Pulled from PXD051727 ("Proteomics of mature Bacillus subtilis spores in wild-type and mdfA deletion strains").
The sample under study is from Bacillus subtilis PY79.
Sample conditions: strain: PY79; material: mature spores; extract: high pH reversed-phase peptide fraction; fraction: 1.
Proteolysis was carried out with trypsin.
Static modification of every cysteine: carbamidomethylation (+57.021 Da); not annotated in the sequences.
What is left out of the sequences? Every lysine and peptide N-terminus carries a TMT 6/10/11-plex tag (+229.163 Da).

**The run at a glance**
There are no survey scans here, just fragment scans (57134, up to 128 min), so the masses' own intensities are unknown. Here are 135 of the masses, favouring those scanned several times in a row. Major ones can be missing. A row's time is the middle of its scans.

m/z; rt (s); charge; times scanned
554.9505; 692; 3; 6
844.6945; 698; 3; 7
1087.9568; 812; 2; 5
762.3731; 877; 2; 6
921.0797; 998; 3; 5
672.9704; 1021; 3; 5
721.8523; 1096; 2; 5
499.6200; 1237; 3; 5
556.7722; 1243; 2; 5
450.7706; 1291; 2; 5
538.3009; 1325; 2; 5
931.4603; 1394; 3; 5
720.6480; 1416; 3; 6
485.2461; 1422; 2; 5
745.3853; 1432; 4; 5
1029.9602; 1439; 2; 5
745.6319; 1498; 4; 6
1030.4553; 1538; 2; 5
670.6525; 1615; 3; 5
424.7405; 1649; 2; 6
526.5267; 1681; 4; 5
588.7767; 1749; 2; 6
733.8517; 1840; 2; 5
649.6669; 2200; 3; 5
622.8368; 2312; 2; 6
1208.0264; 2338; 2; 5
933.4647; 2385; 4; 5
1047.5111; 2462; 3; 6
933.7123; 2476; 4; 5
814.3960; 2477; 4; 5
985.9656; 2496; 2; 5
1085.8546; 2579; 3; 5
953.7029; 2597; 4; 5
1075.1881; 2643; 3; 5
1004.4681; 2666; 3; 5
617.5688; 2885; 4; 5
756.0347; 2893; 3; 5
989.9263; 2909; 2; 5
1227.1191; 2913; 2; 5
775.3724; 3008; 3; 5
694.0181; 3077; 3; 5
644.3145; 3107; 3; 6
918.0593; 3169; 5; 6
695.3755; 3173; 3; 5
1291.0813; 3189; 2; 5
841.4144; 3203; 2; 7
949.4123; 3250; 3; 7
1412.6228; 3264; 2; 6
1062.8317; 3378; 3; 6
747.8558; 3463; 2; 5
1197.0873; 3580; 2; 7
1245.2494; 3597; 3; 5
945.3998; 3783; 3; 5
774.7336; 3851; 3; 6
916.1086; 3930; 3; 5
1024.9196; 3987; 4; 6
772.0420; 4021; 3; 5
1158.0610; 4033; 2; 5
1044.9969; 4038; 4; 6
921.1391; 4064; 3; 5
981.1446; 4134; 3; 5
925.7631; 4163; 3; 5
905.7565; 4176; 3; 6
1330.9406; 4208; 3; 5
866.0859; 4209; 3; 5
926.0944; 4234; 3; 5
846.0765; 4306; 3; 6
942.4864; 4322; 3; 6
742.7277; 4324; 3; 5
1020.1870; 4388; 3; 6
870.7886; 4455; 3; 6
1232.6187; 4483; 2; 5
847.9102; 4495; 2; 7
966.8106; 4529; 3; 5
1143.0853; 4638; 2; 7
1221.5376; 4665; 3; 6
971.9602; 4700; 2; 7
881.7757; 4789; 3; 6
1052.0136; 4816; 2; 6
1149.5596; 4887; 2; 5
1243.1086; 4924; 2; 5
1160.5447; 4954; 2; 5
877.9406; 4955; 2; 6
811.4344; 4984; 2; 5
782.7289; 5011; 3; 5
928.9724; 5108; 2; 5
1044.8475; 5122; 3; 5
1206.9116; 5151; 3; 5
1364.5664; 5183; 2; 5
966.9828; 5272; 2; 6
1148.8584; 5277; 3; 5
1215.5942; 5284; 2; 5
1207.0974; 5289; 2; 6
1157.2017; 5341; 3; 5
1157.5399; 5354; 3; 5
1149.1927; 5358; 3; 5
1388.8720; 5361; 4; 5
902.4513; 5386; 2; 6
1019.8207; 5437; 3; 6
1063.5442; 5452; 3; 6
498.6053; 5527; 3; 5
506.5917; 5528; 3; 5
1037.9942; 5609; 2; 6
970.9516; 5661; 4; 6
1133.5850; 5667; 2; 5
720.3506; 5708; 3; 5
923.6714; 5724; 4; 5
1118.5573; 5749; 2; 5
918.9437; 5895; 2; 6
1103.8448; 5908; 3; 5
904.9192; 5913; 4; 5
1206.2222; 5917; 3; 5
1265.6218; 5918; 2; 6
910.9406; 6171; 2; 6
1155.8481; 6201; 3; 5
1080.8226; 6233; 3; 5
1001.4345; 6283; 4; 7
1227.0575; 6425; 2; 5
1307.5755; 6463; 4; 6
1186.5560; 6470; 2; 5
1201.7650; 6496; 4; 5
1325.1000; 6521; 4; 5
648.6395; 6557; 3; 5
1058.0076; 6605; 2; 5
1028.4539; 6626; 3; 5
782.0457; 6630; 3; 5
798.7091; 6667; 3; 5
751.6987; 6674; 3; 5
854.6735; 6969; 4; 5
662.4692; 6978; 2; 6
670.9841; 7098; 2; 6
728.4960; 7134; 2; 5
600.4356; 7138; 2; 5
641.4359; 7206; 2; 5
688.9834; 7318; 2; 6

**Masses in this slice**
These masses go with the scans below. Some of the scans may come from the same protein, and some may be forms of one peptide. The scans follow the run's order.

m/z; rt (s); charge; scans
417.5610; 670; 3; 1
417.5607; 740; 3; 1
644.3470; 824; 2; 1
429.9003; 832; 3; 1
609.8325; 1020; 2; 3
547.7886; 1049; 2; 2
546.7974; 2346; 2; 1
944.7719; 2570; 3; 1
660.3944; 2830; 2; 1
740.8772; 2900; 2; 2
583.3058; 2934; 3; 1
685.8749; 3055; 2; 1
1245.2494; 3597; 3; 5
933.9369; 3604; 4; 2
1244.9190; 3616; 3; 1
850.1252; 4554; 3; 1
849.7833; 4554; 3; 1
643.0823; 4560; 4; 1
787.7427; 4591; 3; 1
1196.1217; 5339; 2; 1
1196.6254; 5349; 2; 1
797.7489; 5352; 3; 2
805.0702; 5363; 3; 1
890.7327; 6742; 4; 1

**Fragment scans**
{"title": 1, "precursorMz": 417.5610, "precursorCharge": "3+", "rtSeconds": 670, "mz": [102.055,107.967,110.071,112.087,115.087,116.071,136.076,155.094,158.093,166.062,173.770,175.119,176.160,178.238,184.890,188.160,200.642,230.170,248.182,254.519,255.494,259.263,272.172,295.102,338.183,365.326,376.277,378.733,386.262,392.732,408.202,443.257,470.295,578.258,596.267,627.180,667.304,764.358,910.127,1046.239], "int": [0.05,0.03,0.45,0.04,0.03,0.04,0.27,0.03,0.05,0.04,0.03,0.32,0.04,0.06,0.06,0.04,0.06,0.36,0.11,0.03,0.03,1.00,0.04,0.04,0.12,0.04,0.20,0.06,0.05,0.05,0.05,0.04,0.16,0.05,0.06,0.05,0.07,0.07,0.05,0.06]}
Match: RTPAEEYR (very strong)
From: DNA gyrase subunit A (gyrA, P05653)
Interpreted peaks: [(175.119, "y1"), (338.183, "y2"), (596.267, "y4"), (667.304, "y5"), (764.358, "y6"), (392.732, "b5++"), (158.093, "y1-NH3"), (578.258, "y4-H2O"), (470.295, "b2-NH3"), (102.055, "Imm-E"), (112.087, "Imm-R-NH3"), (136.076, "Imm-Y"), (230.170, "cleaved tag")]

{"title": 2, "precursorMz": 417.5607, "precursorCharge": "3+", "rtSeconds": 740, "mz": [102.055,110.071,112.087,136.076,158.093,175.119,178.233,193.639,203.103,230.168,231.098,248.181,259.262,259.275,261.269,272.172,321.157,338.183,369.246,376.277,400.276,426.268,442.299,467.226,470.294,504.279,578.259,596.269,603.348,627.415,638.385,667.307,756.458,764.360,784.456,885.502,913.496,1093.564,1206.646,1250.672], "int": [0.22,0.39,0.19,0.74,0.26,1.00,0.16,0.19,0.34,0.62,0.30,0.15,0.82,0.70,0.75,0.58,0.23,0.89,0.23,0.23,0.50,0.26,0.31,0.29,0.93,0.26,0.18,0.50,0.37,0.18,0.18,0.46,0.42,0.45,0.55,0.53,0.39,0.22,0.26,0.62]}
Same precursor as scan 1. Recurring here: scan 1's y1, y2, y4, y5 and y6.
Match: RTPAEEYR (very strong)
From: DNA gyrase subunit A (gyrA, P05653)
Interpreted peaks: [(175.119, "y1"), (338.183, "y2"), (467.226, "y3"), (596.269, "y4"), (667.307, "y5"), (764.360, "y6"), (193.639, "b1++"), (784.456, "b5"), (913.496, "b6"), (158.093, "y1-NH3"), (321.157, "y2-NH3"), (578.259, "y4-H2O"), (470.294, "b2-NH3"), (638.385, "b4-NH3"), (756.458, "a5"), (885.502, "a6"), (1250.672, "parent"), (102.055, "Imm-E"), (112.087, "Imm-R-NH3"), (136.076, "Imm-Y")]

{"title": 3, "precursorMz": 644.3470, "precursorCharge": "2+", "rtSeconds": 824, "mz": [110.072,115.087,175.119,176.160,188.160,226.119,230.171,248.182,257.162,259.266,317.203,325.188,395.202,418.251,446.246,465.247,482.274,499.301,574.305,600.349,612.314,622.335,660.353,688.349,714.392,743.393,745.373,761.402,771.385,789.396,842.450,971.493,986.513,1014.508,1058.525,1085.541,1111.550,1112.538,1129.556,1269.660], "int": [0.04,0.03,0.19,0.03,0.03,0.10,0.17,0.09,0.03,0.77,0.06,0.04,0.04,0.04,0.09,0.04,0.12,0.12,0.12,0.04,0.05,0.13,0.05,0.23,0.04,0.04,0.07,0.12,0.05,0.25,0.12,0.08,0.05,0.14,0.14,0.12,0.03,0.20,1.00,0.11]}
Match: SEQNTPQVR (very strong)
From: DNA gyrase subunit A (gyrA, P05653)
Interpreted peaks: [(175.119, "y1"), (499.301, "y4"), (600.349, "y5"), (714.392, "y6"), (842.450, "y7"), (971.493, "y8"), (317.203, "b1"), (446.246, "b2"), (574.305, "b3"), (688.349, "b4"), (789.396, "b5"), (1014.508, "b7"), (257.162, "y2-NH3"), (482.274, "y4-NH3"), (771.385, "b5-H2O"), (418.251, "a2"), (660.353, "a4"), (761.402, "a5"), (986.513, "a7"), (325.188, "int PQV"), (230.171, "cleaved tag")]

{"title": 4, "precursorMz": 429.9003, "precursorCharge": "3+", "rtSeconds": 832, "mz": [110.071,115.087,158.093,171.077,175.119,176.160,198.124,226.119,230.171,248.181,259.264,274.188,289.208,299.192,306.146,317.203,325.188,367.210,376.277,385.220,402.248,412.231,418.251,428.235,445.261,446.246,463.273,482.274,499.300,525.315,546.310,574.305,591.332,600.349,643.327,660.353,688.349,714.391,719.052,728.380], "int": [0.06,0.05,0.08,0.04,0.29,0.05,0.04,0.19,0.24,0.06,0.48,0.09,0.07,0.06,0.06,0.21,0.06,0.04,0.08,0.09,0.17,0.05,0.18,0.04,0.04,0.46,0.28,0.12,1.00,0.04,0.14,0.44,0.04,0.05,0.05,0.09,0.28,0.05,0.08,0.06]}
Same neutral mass as scan 3, at another charge and at about the same time. Shared peaks include that scan's b1, b2, b3, b4, y1, y4, y5 and y6.
Match: SEQNTPQVR (very strong)
From: DNA gyrase subunit A (gyrA, P05653)
Interpreted peaks: [(175.119, "y1"), (274.188, "y2"), (402.248, "y3"), (499.300, "y4"), (600.349, "y5"), (714.391, "y6"), (317.203, "b1"), (446.246, "b2"), (574.305, "b3"), (688.349, "b4"), (158.093, "y1-NH3"), (385.220, "y3-NH3"), (482.274, "y4-NH3"), (428.235, "b2-H2O"), (289.208, "a1"), (418.251, "a2"), (546.310, "a3"), (660.353, "a4"), (198.124, "int PQ-CO"), (226.119, "int PQ"), (325.188, "int PQV"), (230.171, "cleaved tag")]

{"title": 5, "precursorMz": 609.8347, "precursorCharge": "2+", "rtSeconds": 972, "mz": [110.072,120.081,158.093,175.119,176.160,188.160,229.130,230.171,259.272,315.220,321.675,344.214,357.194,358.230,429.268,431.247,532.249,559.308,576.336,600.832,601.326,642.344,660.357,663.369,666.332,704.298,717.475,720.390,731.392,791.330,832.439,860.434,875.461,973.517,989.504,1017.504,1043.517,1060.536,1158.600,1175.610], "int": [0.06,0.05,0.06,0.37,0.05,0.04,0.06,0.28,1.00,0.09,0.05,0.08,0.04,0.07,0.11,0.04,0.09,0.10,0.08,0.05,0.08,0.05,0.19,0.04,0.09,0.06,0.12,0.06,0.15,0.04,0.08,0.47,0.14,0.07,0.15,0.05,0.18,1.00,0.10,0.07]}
Match: NSQTAEIAR (very strong)
From: DNA gyrase subunit A (gyrA, P05653)
Interpreted peaks: [(175.119, "y1"), (875.461, "y8"), (344.214, "b1"), (431.247, "b2"), (559.308, "b3"), (660.357, "b4"), (731.392, "b5"), (860.434, "b6"), (973.517, "b7"), (158.093, "y1-NH3"), (229.130, "y2-NH3"), (642.344, "b4-H2O"), (832.439, "a6"), (600.832, "parent-H2O++"), (601.326, "parent-NH3++"), (230.171, "cleaved tag")]
Probably co-isolated: QAFSGSSGSSGDNQDR/3 at m/z 610.28, with b2 429.268, y4 532.249, b3 576.336, b4 663.369, y6 704.298, b5 720.390, y7 791.330

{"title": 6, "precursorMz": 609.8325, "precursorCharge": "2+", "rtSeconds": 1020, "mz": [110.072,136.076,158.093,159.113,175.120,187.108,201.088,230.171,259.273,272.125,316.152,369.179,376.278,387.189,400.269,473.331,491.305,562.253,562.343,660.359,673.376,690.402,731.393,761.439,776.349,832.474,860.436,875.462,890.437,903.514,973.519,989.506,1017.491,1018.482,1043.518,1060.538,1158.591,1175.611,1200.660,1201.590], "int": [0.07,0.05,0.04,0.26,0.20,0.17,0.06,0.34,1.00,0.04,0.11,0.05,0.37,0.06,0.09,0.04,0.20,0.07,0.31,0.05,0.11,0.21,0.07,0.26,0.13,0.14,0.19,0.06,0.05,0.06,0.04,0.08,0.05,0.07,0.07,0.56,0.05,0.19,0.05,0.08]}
The same precursor as scan 5. Shared peaks include scan 5's b4, b5, b6, b7, y1 and y8.
Match: NSQTAEIAR (strong)
From: DNA gyrase subunit A (gyrA, P05653)
Interpreted peaks: [(175.120, "y1"), (875.462, "y8"), (660.359, "b4"), (731.393, "b5"), (860.436, "b6"), (973.519, "b7"), (158.093, "y1-NH3"), (230.171, "cleaved tag")]

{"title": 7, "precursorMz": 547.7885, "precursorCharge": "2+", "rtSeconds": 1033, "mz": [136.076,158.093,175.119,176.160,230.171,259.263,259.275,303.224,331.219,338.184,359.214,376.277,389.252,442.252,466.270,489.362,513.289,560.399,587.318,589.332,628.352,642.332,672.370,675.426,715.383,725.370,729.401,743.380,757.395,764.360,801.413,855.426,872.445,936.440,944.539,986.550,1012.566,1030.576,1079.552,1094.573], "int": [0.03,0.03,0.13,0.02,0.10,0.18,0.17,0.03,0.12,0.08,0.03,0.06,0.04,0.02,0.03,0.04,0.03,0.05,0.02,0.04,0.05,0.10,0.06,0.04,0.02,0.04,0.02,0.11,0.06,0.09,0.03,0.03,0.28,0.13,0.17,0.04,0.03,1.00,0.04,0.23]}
Relative to scan 2, this peptide measures about 156.10 Da lighter. Shared peaks include that scan's y1, y2 and y6. Moved by the same mass: that scan's b5 to 628.352 (b4 here), b6 to 757.395 (b5 here).
Match: TPAEEYR (strong)
From: DNA gyrase subunit A (gyrA, P05653)
Interpreted peaks: [(175.119, "y1"), (338.184, "y2"), (764.360, "y6"), (331.219, "b1"), (628.352, "b4"), (757.395, "b5"), (158.093, "y1-NH3"), (303.224, "a1"), (729.401, "a5"), (1094.573, "parent"), (136.076, "Imm-Y"), (230.171, "cleaved tag")]

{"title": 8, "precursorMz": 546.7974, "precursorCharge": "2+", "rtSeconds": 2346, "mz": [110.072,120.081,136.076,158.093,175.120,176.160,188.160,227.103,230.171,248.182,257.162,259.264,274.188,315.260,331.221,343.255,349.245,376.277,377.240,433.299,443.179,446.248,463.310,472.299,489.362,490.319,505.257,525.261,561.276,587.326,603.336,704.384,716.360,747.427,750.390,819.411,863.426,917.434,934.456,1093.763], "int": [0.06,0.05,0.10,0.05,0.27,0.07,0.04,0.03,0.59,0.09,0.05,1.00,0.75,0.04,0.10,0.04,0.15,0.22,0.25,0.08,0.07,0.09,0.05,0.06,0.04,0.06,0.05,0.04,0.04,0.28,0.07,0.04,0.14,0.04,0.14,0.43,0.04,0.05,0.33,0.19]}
Match: FPETDVR (very strong)
From: DNA gyrase subunit A (gyrA, P05653)
Interpreted peaks: [(175.120, "y1"), (274.188, "y2"), (716.360, "y6"), (377.240, "b1"), (603.336, "b3"), (704.384, "b4"), (819.411, "b5"), (158.093, "y1-NH3"), (257.162, "y2-NH3"), (349.245, "a1"), (443.179, "int PETD"), (120.081, "Imm-F"), (230.171, "cleaved tag")]

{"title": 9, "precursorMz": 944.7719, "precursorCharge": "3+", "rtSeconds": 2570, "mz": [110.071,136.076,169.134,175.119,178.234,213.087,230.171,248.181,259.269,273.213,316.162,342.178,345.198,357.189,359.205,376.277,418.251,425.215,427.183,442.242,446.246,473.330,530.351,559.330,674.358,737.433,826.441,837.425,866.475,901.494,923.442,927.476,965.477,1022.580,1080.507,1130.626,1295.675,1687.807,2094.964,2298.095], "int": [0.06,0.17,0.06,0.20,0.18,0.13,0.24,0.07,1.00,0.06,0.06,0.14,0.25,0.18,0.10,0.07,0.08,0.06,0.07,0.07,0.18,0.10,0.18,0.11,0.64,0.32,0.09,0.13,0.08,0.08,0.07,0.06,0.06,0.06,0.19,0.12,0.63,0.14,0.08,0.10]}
Match: DTIDYQDNYDGSEREPVVM[+15.9949]PSR as its M+1 isotope (strong)
From: DNA gyrase subunit A (gyrA, P05653)
Interpreted peaks: [(175.119, "y1"), (359.205, "y3"), (345.198, "b1"), (446.246, "b2"), (559.330, "b3"), (674.358, "b4"), (837.425, "b5"), (965.477, "b6"), (1080.507, "b7"), (342.178, "y3-NH3"), (442.242, "y4-CH4SO"), (737.433, "y7-CH4SO"), (866.475, "y8-CH4SO"), (1022.580, "y9-CH4SO"), (1295.675, "y12-CH4SO"), (1687.807, "y15-CH4SO"), (418.251, "a2"), (136.076, "Imm-Y"), (230.171, "cleaved tag")]

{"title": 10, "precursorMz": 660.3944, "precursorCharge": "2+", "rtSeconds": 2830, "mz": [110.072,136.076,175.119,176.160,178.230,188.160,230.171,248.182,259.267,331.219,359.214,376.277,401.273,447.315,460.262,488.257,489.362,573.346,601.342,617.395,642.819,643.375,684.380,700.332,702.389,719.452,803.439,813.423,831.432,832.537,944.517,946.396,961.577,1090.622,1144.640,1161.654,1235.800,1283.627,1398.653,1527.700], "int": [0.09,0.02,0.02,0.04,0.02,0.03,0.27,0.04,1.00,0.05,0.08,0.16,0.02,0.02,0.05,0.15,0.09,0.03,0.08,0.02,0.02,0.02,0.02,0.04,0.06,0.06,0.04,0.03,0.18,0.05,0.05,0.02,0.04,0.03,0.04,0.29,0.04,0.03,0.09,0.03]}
Match: EELTEIK (very strong)
From: DNA gyrase subunit A (gyrA, P05653)
Interpreted peaks: [(376.277, "y1"), (489.362, "y2"), (719.452, "y4"), (832.537, "y5"), (961.577, "y6"), (359.214, "b1"), (488.257, "b2"), (601.342, "b3"), (702.389, "b4"), (831.432, "b5"), (944.517, "b6"), (684.380, "b4-H2O"), (813.423, "b5-H2O"), (331.219, "a1"), (460.262, "a2"), (573.346, "a3"), (803.439, "a5"), (230.171, "cleaved tag")]

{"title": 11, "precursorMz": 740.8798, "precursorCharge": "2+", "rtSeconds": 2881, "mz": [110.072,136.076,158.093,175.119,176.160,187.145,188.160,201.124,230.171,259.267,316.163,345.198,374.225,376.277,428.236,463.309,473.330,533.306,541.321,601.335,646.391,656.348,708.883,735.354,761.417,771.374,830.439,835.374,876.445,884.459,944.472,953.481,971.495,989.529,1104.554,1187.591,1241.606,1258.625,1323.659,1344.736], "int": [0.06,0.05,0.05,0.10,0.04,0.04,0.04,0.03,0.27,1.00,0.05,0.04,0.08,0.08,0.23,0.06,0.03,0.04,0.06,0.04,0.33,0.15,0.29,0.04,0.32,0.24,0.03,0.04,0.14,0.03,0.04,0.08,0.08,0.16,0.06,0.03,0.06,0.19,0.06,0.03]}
Match: M[+15.9949]DIN[+0.9840]DISITGR (very strong)
From: DNA gyrase subunit A (gyrA, P05653)
Interpreted peaks: [(175.119, "y1"), (533.306, "y5"), (646.391, "y6"), (761.417, "y7"), (876.445, "y8"), (989.529, "y9"), (1104.554, "y10"), (835.374, "b5"), (158.093, "y1-NH3"), (316.163, "y3-NH3"), (428.236, "b2-CH4SO"), (541.321, "b3-CH4SO"), (656.348, "b4-CH4SO"), (771.374, "b5-CH4SO"), (884.459, "b6-CH4SO"), (971.495, "b7-CH4SO"), (708.883, "parent-CH4SO++"), (230.171, "cleaved tag")]

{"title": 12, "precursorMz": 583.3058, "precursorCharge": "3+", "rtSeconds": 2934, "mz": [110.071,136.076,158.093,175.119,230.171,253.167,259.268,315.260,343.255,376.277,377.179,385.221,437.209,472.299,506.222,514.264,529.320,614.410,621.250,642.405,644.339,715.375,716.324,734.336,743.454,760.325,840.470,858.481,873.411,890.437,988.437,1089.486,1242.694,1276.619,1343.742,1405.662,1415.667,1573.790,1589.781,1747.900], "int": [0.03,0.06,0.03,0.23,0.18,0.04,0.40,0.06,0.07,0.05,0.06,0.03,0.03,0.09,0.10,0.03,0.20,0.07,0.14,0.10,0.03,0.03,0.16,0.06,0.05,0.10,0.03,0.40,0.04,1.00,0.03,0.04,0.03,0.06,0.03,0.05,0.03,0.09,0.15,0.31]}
Match: IEGITDLRDESDR (very strong)
From: DNA gyrase subunit A (gyrA, P05653)
Interpreted peaks: [(175.119, "y1"), (377.179, "y3"), (506.222, "y4"), (621.250, "y5"), (890.437, "y7"), (1276.619, "y11"), (1405.662, "y12"), (343.255, "b1"), (472.299, "b2"), (529.320, "b3"), (642.405, "b4"), (743.454, "b5"), (858.481, "b6"), (1242.694, "b9"), (1573.790, "b12"), (158.093, "y1-NH3"), (760.325, "y6-NH3"), (873.411, "y7-NH3"), (437.209, "y7-NH3++"), (988.437, "y8-NH3"), (1089.486, "y9-NH3"), (840.470, "b6-H2O"), (315.260, "a1"), (614.410, "a4"), (1747.900, "parent"), (385.221, "int DLR"), (514.264, "int LRDE"), (230.171, "cleaved tag")]

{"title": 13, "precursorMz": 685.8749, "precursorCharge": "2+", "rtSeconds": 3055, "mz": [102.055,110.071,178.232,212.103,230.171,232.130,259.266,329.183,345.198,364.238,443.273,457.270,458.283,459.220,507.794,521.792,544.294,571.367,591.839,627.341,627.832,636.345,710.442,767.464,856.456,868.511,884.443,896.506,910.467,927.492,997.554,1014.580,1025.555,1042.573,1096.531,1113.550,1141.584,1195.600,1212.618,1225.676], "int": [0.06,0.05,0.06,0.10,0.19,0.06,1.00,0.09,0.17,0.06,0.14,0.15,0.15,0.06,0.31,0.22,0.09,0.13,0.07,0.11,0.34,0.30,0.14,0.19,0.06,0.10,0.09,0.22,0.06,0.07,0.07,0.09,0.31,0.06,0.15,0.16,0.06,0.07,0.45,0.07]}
Match: DLLRGEEPNV (very strong)
From: Methylglyoxal synthase (mgsA, P42980)
Interpreted peaks: [(232.130, "y2"), (329.183, "y3"), (345.198, "b1"), (458.283, "b2"), (571.367, "b3"), (457.270, "b6++"), (1042.573, "b7"), (521.792, "b7++"), (627.341, "b9++"), (710.442, "b4-NH3"), (767.464, "b5-NH3"), (896.506, "b6-NH3"), (1025.555, "b7-NH3"), (1014.580, "a7"), (102.055, "Imm-E"), (230.171, "cleaved tag")]

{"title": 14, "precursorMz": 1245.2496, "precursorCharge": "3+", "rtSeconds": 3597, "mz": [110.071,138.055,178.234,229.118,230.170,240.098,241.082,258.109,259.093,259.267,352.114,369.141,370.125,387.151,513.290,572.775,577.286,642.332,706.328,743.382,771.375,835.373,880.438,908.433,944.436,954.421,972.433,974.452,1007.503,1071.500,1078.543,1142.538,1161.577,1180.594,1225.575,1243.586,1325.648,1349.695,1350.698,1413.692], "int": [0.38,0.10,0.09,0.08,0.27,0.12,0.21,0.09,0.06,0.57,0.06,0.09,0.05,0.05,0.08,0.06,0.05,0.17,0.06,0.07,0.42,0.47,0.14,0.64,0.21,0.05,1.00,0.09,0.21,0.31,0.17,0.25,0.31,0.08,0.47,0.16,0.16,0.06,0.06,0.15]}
Match: M[+15.9949]AEEEHVATVALVEKNEEDENEEEQEEV as its M+1 isotope (strong)
From: DNA gyrase subunit A (gyrA, P05653)
Interpreted peaks: [(577.286, "b3"), (706.328, "b4"), (835.373, "b5"), (972.433, "b6"), (1071.500, "b7"), (1142.538, "b8"), (1243.586, "b9"), (1413.692, "b11"), (229.118, "y2-H2O"), (513.290, "b3-CH4SO"), (642.332, "b4-CH4SO"), (771.375, "b5-CH4SO"), (908.433, "b6-CH4SO"), (954.421, "b6-H2O"), (1007.503, "b7-CH4SO"), (1078.543, "b8-CH4SO"), (1225.575, "b9-H2O"), (1349.695, "b11-CH4SO"), (944.436, "a6"), (240.098, "int EQ-H2O"), (241.082, "int EE-H2O"), (258.109, "int EQ"), (259.093, "int EE"), (369.141, "int EEQ-H2O"), (387.151, "int EEQ"), (110.071, "Imm-H"), (230.170, "cleaved tag"), (1350.698, "b11-CH4SO M+1")]

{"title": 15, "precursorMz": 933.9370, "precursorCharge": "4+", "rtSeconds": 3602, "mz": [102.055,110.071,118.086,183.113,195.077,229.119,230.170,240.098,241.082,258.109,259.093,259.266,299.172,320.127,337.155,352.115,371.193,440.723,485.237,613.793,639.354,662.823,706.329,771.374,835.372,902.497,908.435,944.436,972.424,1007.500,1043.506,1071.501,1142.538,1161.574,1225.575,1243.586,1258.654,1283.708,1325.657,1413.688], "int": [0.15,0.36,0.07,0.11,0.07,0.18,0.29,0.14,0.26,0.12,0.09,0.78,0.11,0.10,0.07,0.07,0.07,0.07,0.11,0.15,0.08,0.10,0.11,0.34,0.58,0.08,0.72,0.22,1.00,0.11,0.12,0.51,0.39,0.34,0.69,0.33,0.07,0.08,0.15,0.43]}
Match: M[+15.9949]AEEEHVATVALVEKNEEDENEEEQEEV (strong)
From: DNA gyrase subunit A (gyrA, P05653)
Interpreted peaks: [(118.086, "y1"), (706.329, "b4"), (835.372, "b5"), (972.424, "b6"), (1071.501, "b7"), (1142.538, "b8"), (1243.586, "b9"), (1413.688, "b11"), (229.119, "y2-H2O"), (771.374, "b5-CH4SO"), (908.435, "b6-CH4SO"), (1007.500, "b7-CH4SO"), (1225.575, "b9-H2O"), (662.823, "b10-H2O++"), (944.436, "a6"), (1043.506, "a7"), (240.098, "int EQ-H2O"), (241.082, "int EE-H2O"), (258.109, "int EQ"), (259.093, "int EE"), (102.055, "Imm-E"), (110.071, "Imm-H"), (230.170, "cleaved tag")]

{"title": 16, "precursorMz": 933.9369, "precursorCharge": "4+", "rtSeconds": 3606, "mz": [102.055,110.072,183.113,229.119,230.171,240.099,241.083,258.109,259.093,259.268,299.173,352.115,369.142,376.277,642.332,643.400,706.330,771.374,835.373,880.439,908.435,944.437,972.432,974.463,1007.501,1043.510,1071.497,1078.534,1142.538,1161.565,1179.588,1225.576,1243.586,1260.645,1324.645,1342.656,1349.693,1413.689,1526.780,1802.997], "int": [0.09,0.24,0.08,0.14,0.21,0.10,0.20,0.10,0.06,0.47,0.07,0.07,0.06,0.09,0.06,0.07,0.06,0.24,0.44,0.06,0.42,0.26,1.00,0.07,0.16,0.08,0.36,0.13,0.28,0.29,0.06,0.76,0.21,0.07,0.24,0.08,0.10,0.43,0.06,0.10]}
The same precursor as scan 15 and at about the same time. Recurring here: that scan's b4, b5, b6, b7, b8, b9 and b11.
Match: M[+15.9949]AEEEHVATVALVEKNEEDENEEEQEEV (strong)
From: DNA gyrase subunit A (gyrA, P05653)
Interpreted peaks: [(706.330, "b4"), (835.373, "b5"), (972.432, "b6"), (1071.497, "b7"), (1142.538, "b8"), (1243.586, "b9"), (1342.656, "b10"), (1413.689, "b11"), (1526.780, "b12"), (229.119, "y2-H2O"), (642.332, "b4-CH4SO"), (771.374, "b5-CH4SO"), (908.435, "b6-CH4SO"), (1007.501, "b7-CH4SO"), (1078.534, "b8-CH4SO"), (1179.588, "b9-CH4SO"), (1225.576, "b9-H2O"), (1324.645, "b10-H2O"), (1349.693, "b11-CH4SO"), (944.437, "a6"), (1043.510, "a7"), (240.099, "int EQ-H2O"), (241.083, "int EE-H2O"), (258.109, "int EQ"), (259.093, "int EE"), (102.055, "Imm-E"), (110.072, "Imm-H"), (230.171, "cleaved tag")]

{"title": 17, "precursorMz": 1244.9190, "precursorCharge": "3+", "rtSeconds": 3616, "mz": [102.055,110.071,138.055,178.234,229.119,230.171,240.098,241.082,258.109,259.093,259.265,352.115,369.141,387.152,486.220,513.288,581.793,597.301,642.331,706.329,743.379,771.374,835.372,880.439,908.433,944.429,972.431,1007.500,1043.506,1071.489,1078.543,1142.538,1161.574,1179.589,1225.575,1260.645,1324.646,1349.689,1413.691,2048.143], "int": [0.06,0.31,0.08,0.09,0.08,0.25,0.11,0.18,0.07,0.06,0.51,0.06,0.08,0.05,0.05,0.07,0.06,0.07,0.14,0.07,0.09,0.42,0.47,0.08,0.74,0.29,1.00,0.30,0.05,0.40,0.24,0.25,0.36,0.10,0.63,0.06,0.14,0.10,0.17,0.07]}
Same neutral mass as scan 15, in a different charge state and at about the same time. The peaks in common include that scan's b4, b5, b6, b8 and b11.
Match: M[+15.9949]AEEEHVATVALVEKNEEDENEEEQEEV (weak)
From: DNA gyrase subunit A (gyrA, P05653), if the peptide is right
Interpreted peaks: [(706.329, "b4"), (835.372, "b5"), (972.431, "b6"), (1142.538, "b8"), (1413.691, "b11"), (229.119, "y2-H2O"), (486.220, "y4-H2O"), (513.288, "b3-CH4SO"), (642.331, "b4-CH4SO"), (771.374, "b5-CH4SO"), (908.433, "b6-CH4SO"), (1007.500, "b7-CH4SO"), (1078.543, "b8-CH4SO"), (1179.589, "b9-CH4SO"), (1225.575, "b9-H2O"), (1324.646, "b10-H2O"), (1349.689, "b11-CH4SO"), (2048.143, "b15-CH4SO"), (240.098, "int EQ-H2O"), (241.082, "int EE-H2O"), (258.109, "int EQ"), (259.093, "int EE"), (369.141, "int EEQ-H2O"), (387.152, "int EEQ"), (102.055, "Imm-E"), (110.071, "Imm-H"), (230.171, "cleaved tag")]

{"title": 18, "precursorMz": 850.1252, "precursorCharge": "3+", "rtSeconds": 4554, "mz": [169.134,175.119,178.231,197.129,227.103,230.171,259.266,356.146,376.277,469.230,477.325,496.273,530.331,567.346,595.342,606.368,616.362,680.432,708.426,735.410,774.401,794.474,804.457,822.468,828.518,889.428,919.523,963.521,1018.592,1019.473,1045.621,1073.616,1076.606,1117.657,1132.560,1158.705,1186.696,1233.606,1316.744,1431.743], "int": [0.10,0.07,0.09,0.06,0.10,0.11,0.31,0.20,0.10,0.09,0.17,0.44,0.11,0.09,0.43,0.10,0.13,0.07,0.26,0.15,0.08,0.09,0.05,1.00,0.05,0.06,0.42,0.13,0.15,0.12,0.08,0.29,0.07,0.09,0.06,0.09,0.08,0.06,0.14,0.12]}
Match: RTEIVTSGLETIEDEDLIER as its M+1 isotope (strong)
From: DNA gyrase subunit A (gyrA, P05653)
Interpreted peaks: [(175.119, "y1"), (530.331, "y4"), (774.401, "y6"), (889.428, "y7"), (616.362, "b3"), (828.518, "b5"), (1073.616, "b8"), (1186.696, "b9"), (1045.621, "a8"), (1158.705, "a9"), (230.171, "cleaved tag")]

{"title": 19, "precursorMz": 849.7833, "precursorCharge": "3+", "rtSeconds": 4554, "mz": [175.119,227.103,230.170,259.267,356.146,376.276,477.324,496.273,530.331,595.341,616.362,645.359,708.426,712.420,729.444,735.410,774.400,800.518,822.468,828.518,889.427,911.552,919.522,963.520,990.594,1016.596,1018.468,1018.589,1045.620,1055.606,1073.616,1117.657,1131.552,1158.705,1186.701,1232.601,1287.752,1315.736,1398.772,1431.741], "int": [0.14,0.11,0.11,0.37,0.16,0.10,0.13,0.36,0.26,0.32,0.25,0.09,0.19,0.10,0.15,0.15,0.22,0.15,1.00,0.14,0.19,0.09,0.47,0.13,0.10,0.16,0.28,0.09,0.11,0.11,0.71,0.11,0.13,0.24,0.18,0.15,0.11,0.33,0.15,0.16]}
Match: RTEIVTSGLETIEDEDLIER (very strong)
From: DNA gyrase subunit A (gyrA, P05653)
Interpreted peaks: [(175.119, "y1"), (530.331, "y4"), (645.359, "y5"), (774.400, "y6"), (889.427, "y7"), (1018.468, "y8"), (1131.552, "y9"), (1232.601, "y10"), (616.362, "b3"), (729.444, "b4"), (828.518, "b5"), (1016.596, "b7"), (1073.616, "b8"), (1186.701, "b9"), (1315.736, "b10"), (712.420, "b4-NH3"), (911.552, "b6-H2O"), (1055.606, "b8-H2O"), (1398.772, "b11-H2O"), (800.518, "a5"), (1045.620, "a8"), (1158.705, "a9"), (1287.752, "a10"), (230.170, "cleaved tag")]
Probably co-isolated: EHVINPVVPEELIDEETK/3 at m/z 850.13, with y1 376.276, y2 477.324, b2 496.273, b3 595.341, b4 708.426, y4 735.410, b5 822.468, b6 919.522, y6 963.520, b7 1018.589, b8 1117.657, y10 1431.741

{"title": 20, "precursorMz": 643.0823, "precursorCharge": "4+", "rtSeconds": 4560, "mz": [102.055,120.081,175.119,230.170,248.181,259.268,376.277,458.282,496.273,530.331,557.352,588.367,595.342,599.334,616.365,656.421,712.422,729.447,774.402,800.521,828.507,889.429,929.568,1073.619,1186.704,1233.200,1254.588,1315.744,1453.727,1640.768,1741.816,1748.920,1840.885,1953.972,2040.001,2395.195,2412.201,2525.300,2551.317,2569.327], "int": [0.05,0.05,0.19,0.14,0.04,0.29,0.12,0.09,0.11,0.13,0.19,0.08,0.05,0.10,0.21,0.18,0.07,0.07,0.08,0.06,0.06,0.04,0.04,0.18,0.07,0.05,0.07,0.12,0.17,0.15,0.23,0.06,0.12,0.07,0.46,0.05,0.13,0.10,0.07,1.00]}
Compared with scan 19, the neutral mass is about 21.97 Da heavier. The peaks in common include that scan's b4, b8, b9, b10, y1, y4, y6 and y7. Shifted by that mass: scan 19's y10 to 1254.588.
Match: RTEIVTSGLETIEDEDLIER with a sodium ion in place of a proton (+21.982 Da) (unlocalised) (strong)
From: DNA gyrase subunit A (gyrA, P05653)
Interpreted peaks: [(175.119, "y1"), (530.331, "y4"), (774.402, "y6"), (889.429, "y7"), (1254.588, "y10"), (1640.768, "y14"), (1741.816, "y15"), (1840.885, "y16"), (1953.972, "y17"), (616.365, "b3"), (729.447, "b4"), (929.568, "b6"), (1073.619, "b8"), (1186.704, "b9"), (1315.744, "b10"), (2040.001, "b16"), (2395.195, "b19"), (599.334, "b3-NH3"), (712.422, "b4-NH3"), (588.367, "a3"), (2569.327, "parent"), (102.055, "Imm-E"), (230.170, "cleaved tag")]

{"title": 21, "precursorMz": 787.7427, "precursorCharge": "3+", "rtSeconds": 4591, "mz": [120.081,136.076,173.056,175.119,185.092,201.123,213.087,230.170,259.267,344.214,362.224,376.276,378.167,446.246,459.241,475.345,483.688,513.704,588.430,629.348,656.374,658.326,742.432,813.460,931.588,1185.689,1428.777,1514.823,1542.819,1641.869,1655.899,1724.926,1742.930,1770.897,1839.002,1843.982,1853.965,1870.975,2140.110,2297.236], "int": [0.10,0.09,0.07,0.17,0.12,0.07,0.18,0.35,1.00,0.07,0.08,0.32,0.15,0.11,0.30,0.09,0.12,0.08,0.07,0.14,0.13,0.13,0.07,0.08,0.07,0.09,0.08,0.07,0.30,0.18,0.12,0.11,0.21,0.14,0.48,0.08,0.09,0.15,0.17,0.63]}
Match: NN[+0.9840]GLIALSLREDDELM[+15.9949]GVR (moderate)
From: DNA gyrase subunit A (gyrA, P05653), if the peptide is right
Interpreted peaks: [(175.119, "y1"), (344.214, "b1"), (459.241, "b2"), (629.348, "b4"), (742.432, "b5"), (813.460, "b6"), (1641.869, "b13"), (1770.897, "b14"), (656.374, "y6-CH4SO"), (1839.002, "y17-CH4SO"), (230.170, "cleaved tag")]

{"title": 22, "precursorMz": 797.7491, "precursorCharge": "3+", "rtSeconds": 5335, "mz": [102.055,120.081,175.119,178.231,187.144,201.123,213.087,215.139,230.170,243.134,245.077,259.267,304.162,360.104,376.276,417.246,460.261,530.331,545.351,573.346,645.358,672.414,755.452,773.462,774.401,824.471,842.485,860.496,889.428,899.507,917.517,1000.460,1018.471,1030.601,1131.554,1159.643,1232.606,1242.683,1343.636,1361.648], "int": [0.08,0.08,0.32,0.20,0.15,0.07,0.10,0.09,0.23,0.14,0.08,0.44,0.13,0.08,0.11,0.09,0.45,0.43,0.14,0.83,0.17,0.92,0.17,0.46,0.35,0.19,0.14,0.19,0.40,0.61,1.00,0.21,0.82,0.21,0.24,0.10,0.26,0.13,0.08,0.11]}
Against scan 19, this peptide measures about 156.10 Da lighter. Shared peaks include that scan's y1, y4, y5, y6, y7, y8, y9 and y10. Moved by the same mass: that scan's b3 to 460.261 (b2 here), b4 to 573.346 (b3 here), b5 to 672.414 (b4 here), b7 to 860.496 (b6 here), b8 to 917.517 (b7 here).
Match: TEIVTSGLETIEDEDLIER (very strong)
From: DNA gyrase subunit A (gyrA, P05653)
Interpreted peaks: [(175.119, "y1"), (304.162, "y2"), (417.246, "y3"), (530.331, "y4"), (645.358, "y5"), (774.401, "y6"), (889.428, "y7"), (1018.471, "y8"), (1131.554, "y9"), (1232.606, "y10"), (1361.648, "y11"), (460.261, "b2"), (573.346, "b3"), (672.414, "b4"), (773.462, "b5"), (860.496, "b6"), (917.517, "b7"), (1030.601, "b8"), (1159.643, "b9"), (1000.460, "y8-H2O"), (1343.636, "y11-H2O"), (755.452, "b5-H2O"), (842.485, "b6-H2O"), (899.507, "b7-H2O"), (1242.683, "b10-H2O"), (545.351, "a3"), (187.144, "int TI-CO"), (201.123, "int VT"), (215.139, "int TI"), (243.134, "int EI"), (245.077, "int ED"), (360.104, "int DED"), (102.055, "Imm-E"), (230.170, "cleaved tag")]

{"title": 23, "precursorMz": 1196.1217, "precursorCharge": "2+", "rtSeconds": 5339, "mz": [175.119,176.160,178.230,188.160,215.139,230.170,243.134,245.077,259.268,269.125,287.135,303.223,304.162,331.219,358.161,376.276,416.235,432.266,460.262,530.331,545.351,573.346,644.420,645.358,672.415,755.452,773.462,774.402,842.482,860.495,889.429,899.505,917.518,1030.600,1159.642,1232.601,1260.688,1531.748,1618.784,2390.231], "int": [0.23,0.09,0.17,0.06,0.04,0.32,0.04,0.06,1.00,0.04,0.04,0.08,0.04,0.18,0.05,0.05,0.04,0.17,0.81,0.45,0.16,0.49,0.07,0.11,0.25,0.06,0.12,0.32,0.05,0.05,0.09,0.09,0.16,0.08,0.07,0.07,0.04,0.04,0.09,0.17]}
Same neutral mass as scan 22, at another charge and at about the same time. The peaks in common include that scan's b9, y1, y2, y4, y5, y6, y7 and y10.
Match: TEIVTSGLETIEDEDLIER (very strong)
From: DNA gyrase subunit A (gyrA, P05653)
Interpreted peaks: [(175.119, "y1"), (304.162, "y2"), (530.331, "y4"), (645.358, "y5"), (774.402, "y6"), (889.429, "y7"), (1232.601, "y10"), (1531.748, "y13"), (1618.784, "y14"), (331.219, "b1"), (460.262, "b2"), (573.346, "b3"), (672.415, "b4"), (773.462, "b5"), (860.495, "b6"), (917.518, "b7"), (1030.600, "b8"), (1159.642, "b9"), (1260.688, "b10"), (287.135, "y2-NH3"), (755.452, "b5-H2O"), (842.482, "b6-H2O"), (899.505, "b7-H2O"), (303.223, "a1"), (432.266, "a2"), (545.351, "a3"), (644.420, "a4"), (215.139, "int TI"), (243.134, "int EI"), (245.077, "int ED"), (358.161, "int IED"), (230.170, "cleaved tag")]

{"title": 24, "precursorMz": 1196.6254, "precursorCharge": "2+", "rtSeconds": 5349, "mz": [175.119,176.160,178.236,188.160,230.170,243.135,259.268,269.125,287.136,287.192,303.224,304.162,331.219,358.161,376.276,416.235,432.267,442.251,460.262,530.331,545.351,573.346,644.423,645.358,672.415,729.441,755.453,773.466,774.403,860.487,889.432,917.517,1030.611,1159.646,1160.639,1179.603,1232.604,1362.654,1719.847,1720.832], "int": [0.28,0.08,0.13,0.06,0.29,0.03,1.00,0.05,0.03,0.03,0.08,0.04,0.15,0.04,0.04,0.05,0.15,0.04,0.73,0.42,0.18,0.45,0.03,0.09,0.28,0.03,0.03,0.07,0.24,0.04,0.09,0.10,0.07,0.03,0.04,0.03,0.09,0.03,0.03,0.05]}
Match: TEIVTSGLETIEDEDLIER as its M+1 isotope (very strong)
From: DNA gyrase subunit A (gyrA, P05653)
Interpreted peaks: [(175.119, "y1"), (304.162, "y2"), (530.331, "y4"), (645.358, "y5"), (774.403, "y6"), (889.432, "y7"), (1232.604, "y10"), (1719.847, "y15"), (331.219, "b1"), (460.262, "b2"), (573.346, "b3"), (672.415, "b4"), (773.466, "b5"), (860.487, "b6"), (917.517, "b7"), (1030.611, "b8"), (1159.646, "b9"), (287.136, "y2-NH3"), (442.251, "b2-H2O"), (755.453, "b5-H2O"), (303.224, "a1"), (432.267, "a2"), (545.351, "a3"), (644.423, "a4"), (243.135, "int EI"), (358.161, "int IED"), (230.170, "cleaved tag")]

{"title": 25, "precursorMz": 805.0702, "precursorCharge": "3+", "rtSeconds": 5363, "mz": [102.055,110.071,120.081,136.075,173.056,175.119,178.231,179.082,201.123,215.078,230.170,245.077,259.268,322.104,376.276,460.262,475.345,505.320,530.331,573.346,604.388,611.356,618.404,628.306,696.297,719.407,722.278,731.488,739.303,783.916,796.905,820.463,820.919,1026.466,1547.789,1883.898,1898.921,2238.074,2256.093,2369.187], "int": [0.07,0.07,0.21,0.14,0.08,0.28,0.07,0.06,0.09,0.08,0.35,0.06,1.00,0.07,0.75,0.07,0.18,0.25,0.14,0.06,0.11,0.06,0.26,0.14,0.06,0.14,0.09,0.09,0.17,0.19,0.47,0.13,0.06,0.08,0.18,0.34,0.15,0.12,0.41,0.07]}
Match: unidentified

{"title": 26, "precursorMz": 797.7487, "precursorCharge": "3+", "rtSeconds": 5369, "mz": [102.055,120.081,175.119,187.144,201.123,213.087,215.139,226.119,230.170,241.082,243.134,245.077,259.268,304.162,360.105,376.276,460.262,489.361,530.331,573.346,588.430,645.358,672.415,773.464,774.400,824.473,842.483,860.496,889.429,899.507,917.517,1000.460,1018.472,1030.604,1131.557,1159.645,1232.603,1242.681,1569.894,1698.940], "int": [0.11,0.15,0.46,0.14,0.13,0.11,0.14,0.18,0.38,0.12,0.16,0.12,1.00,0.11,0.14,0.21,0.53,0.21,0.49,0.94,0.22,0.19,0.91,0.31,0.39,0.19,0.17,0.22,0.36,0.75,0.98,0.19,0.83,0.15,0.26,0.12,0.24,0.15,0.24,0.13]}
The same precursor as scan 22. Shared peaks include that scan's y2, y4, y5, y6, y7, y8, y9 and y10.
Match: TEIVTSGLETIEDEDLIER (very strong)
From: DNA gyrase subunit A (gyrA, P05653)
Interpreted peaks: [(175.119, "y1"), (304.162, "y2"), (530.331, "y4"), (645.358, "y5"), (774.400, "y6"), (889.429, "y7"), (1018.472, "y8"), (1131.557, "y9"), (1232.603, "y10"), (460.262, "b2"), (573.346, "b3"), (672.415, "b4"), (773.464, "b5"), (860.496, "b6"), (917.517, "b7"), (1030.604, "b8"), (1159.645, "b9"), (1000.460, "y8-H2O"), (842.483, "b6-H2O"), (899.507, "b7-H2O"), (1242.681, "b10-H2O"), (187.144, "int TI-CO"), (201.123, "int VT"), (215.139, "int TI"), (243.134, "int EI"), (245.077, "int ED"), (360.105, "int DED"), (102.055, "Imm-E"), (230.170, "cleaved tag")]

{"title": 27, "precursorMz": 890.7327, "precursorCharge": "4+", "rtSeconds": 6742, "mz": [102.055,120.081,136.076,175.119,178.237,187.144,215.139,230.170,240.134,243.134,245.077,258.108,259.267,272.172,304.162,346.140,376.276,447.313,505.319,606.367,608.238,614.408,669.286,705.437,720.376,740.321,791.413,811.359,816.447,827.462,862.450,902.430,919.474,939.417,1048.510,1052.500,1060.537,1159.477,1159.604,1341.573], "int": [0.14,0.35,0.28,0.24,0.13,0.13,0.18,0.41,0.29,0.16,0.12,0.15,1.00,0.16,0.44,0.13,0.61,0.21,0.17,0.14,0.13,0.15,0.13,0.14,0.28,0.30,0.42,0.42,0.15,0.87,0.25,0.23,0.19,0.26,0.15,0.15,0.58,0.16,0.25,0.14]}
Match: GITLTDDDVVVGM[+15.9949]EILEEESHVLIVTEK as its M+2 isotope (strong)
From: DNA gyrase subunit A (gyrA, P05653)
Interpreted peaks: [(376.276, "y1"), (505.319, "y2"), (606.367, "y3"), (705.437, "y4"), (614.408, "b4"), (1060.537, "b8"), (1159.604, "b9"), (102.055, "Imm-E"), (230.170, "cleaved tag")]

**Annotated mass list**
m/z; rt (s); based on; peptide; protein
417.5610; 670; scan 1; RTPAEEYR; gyrA
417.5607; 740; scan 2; RTPAEEYR; gyrA
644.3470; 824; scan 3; SEQNTPQVR; gyrA
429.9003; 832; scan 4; SEQNTPQVR; gyrA
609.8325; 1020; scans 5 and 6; NSQTAEIAR; gyrA
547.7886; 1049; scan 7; TPAEEYR; gyrA
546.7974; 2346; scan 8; FPETDVR; gyrA
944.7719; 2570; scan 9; DTIDYQDNYDGSEREPVVM[+15.9949]PSR as its M+1 isotope; gyrA
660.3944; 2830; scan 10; EELTEIK; gyrA
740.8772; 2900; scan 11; M[+15.9949]DIN[+0.9840]DISITGR; gyrA
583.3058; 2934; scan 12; IEGITDLRDESDR; gyrA
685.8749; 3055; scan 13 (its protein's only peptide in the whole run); DLLRGEEPNV; mgsA (rests on one peptide)
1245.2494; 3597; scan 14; M[+15.9949]AEEEHVATVALVEKNEEDENEEEQEEV as its M+1 isotope; gyrA
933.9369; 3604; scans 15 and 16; M[+15.9949]AEEEHVATVALVEKNEEDENEEEQEEV; gyrA
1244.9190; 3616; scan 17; M[+15.9949]AEEEHVATVALVEKNEEDENEEEQEEV (uncertain); gyrA, if the peptide is right
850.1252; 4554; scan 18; RTEIVTSGLETIEDEDLIER as its M+1 isotope; gyrA
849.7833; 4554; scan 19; RTEIVTSGLETIEDEDLIER; gyrA
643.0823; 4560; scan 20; RTEIVTSGLETIEDEDLIER and a sodium ion in place of a proton (+21.982 Da), position not fixed by the fragments; gyrA
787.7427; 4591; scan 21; NN[+0.9840]GLIALSLREDDELM[+15.9949]GVR (uncertain); gyrA, if the peptide is right
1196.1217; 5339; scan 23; TEIVTSGLETIEDEDLIER; gyrA
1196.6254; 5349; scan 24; TEIVTSGLETIEDEDLIER as its M+1 isotope; gyrA
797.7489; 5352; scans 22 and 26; TEIVTSGLETIEDEDLIER; gyrA
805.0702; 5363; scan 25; unknown; -
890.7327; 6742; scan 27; GITLTDDDVVVGM[+15.9949]EILEEESHVLIVTEK as its M+2 isotope; gyrA

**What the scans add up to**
- Scans 1, 2, 3, 4, 5, 6, 7, 8, 9, 10, 11, 12, 14, 15, 16, 18, 19, 20, 22, 23, 24, 26 and 27: 13 peptides of DNA gyrase subunit A (gyrA, P05653). These scans cover residues 2-10, 142-163, 286-298, 399-407, 470-476, 484-503, 673-679, 690-717, 722-729, 774-784 and 794-821 of its 821 residues. Scans 17 and 21 may belong here too.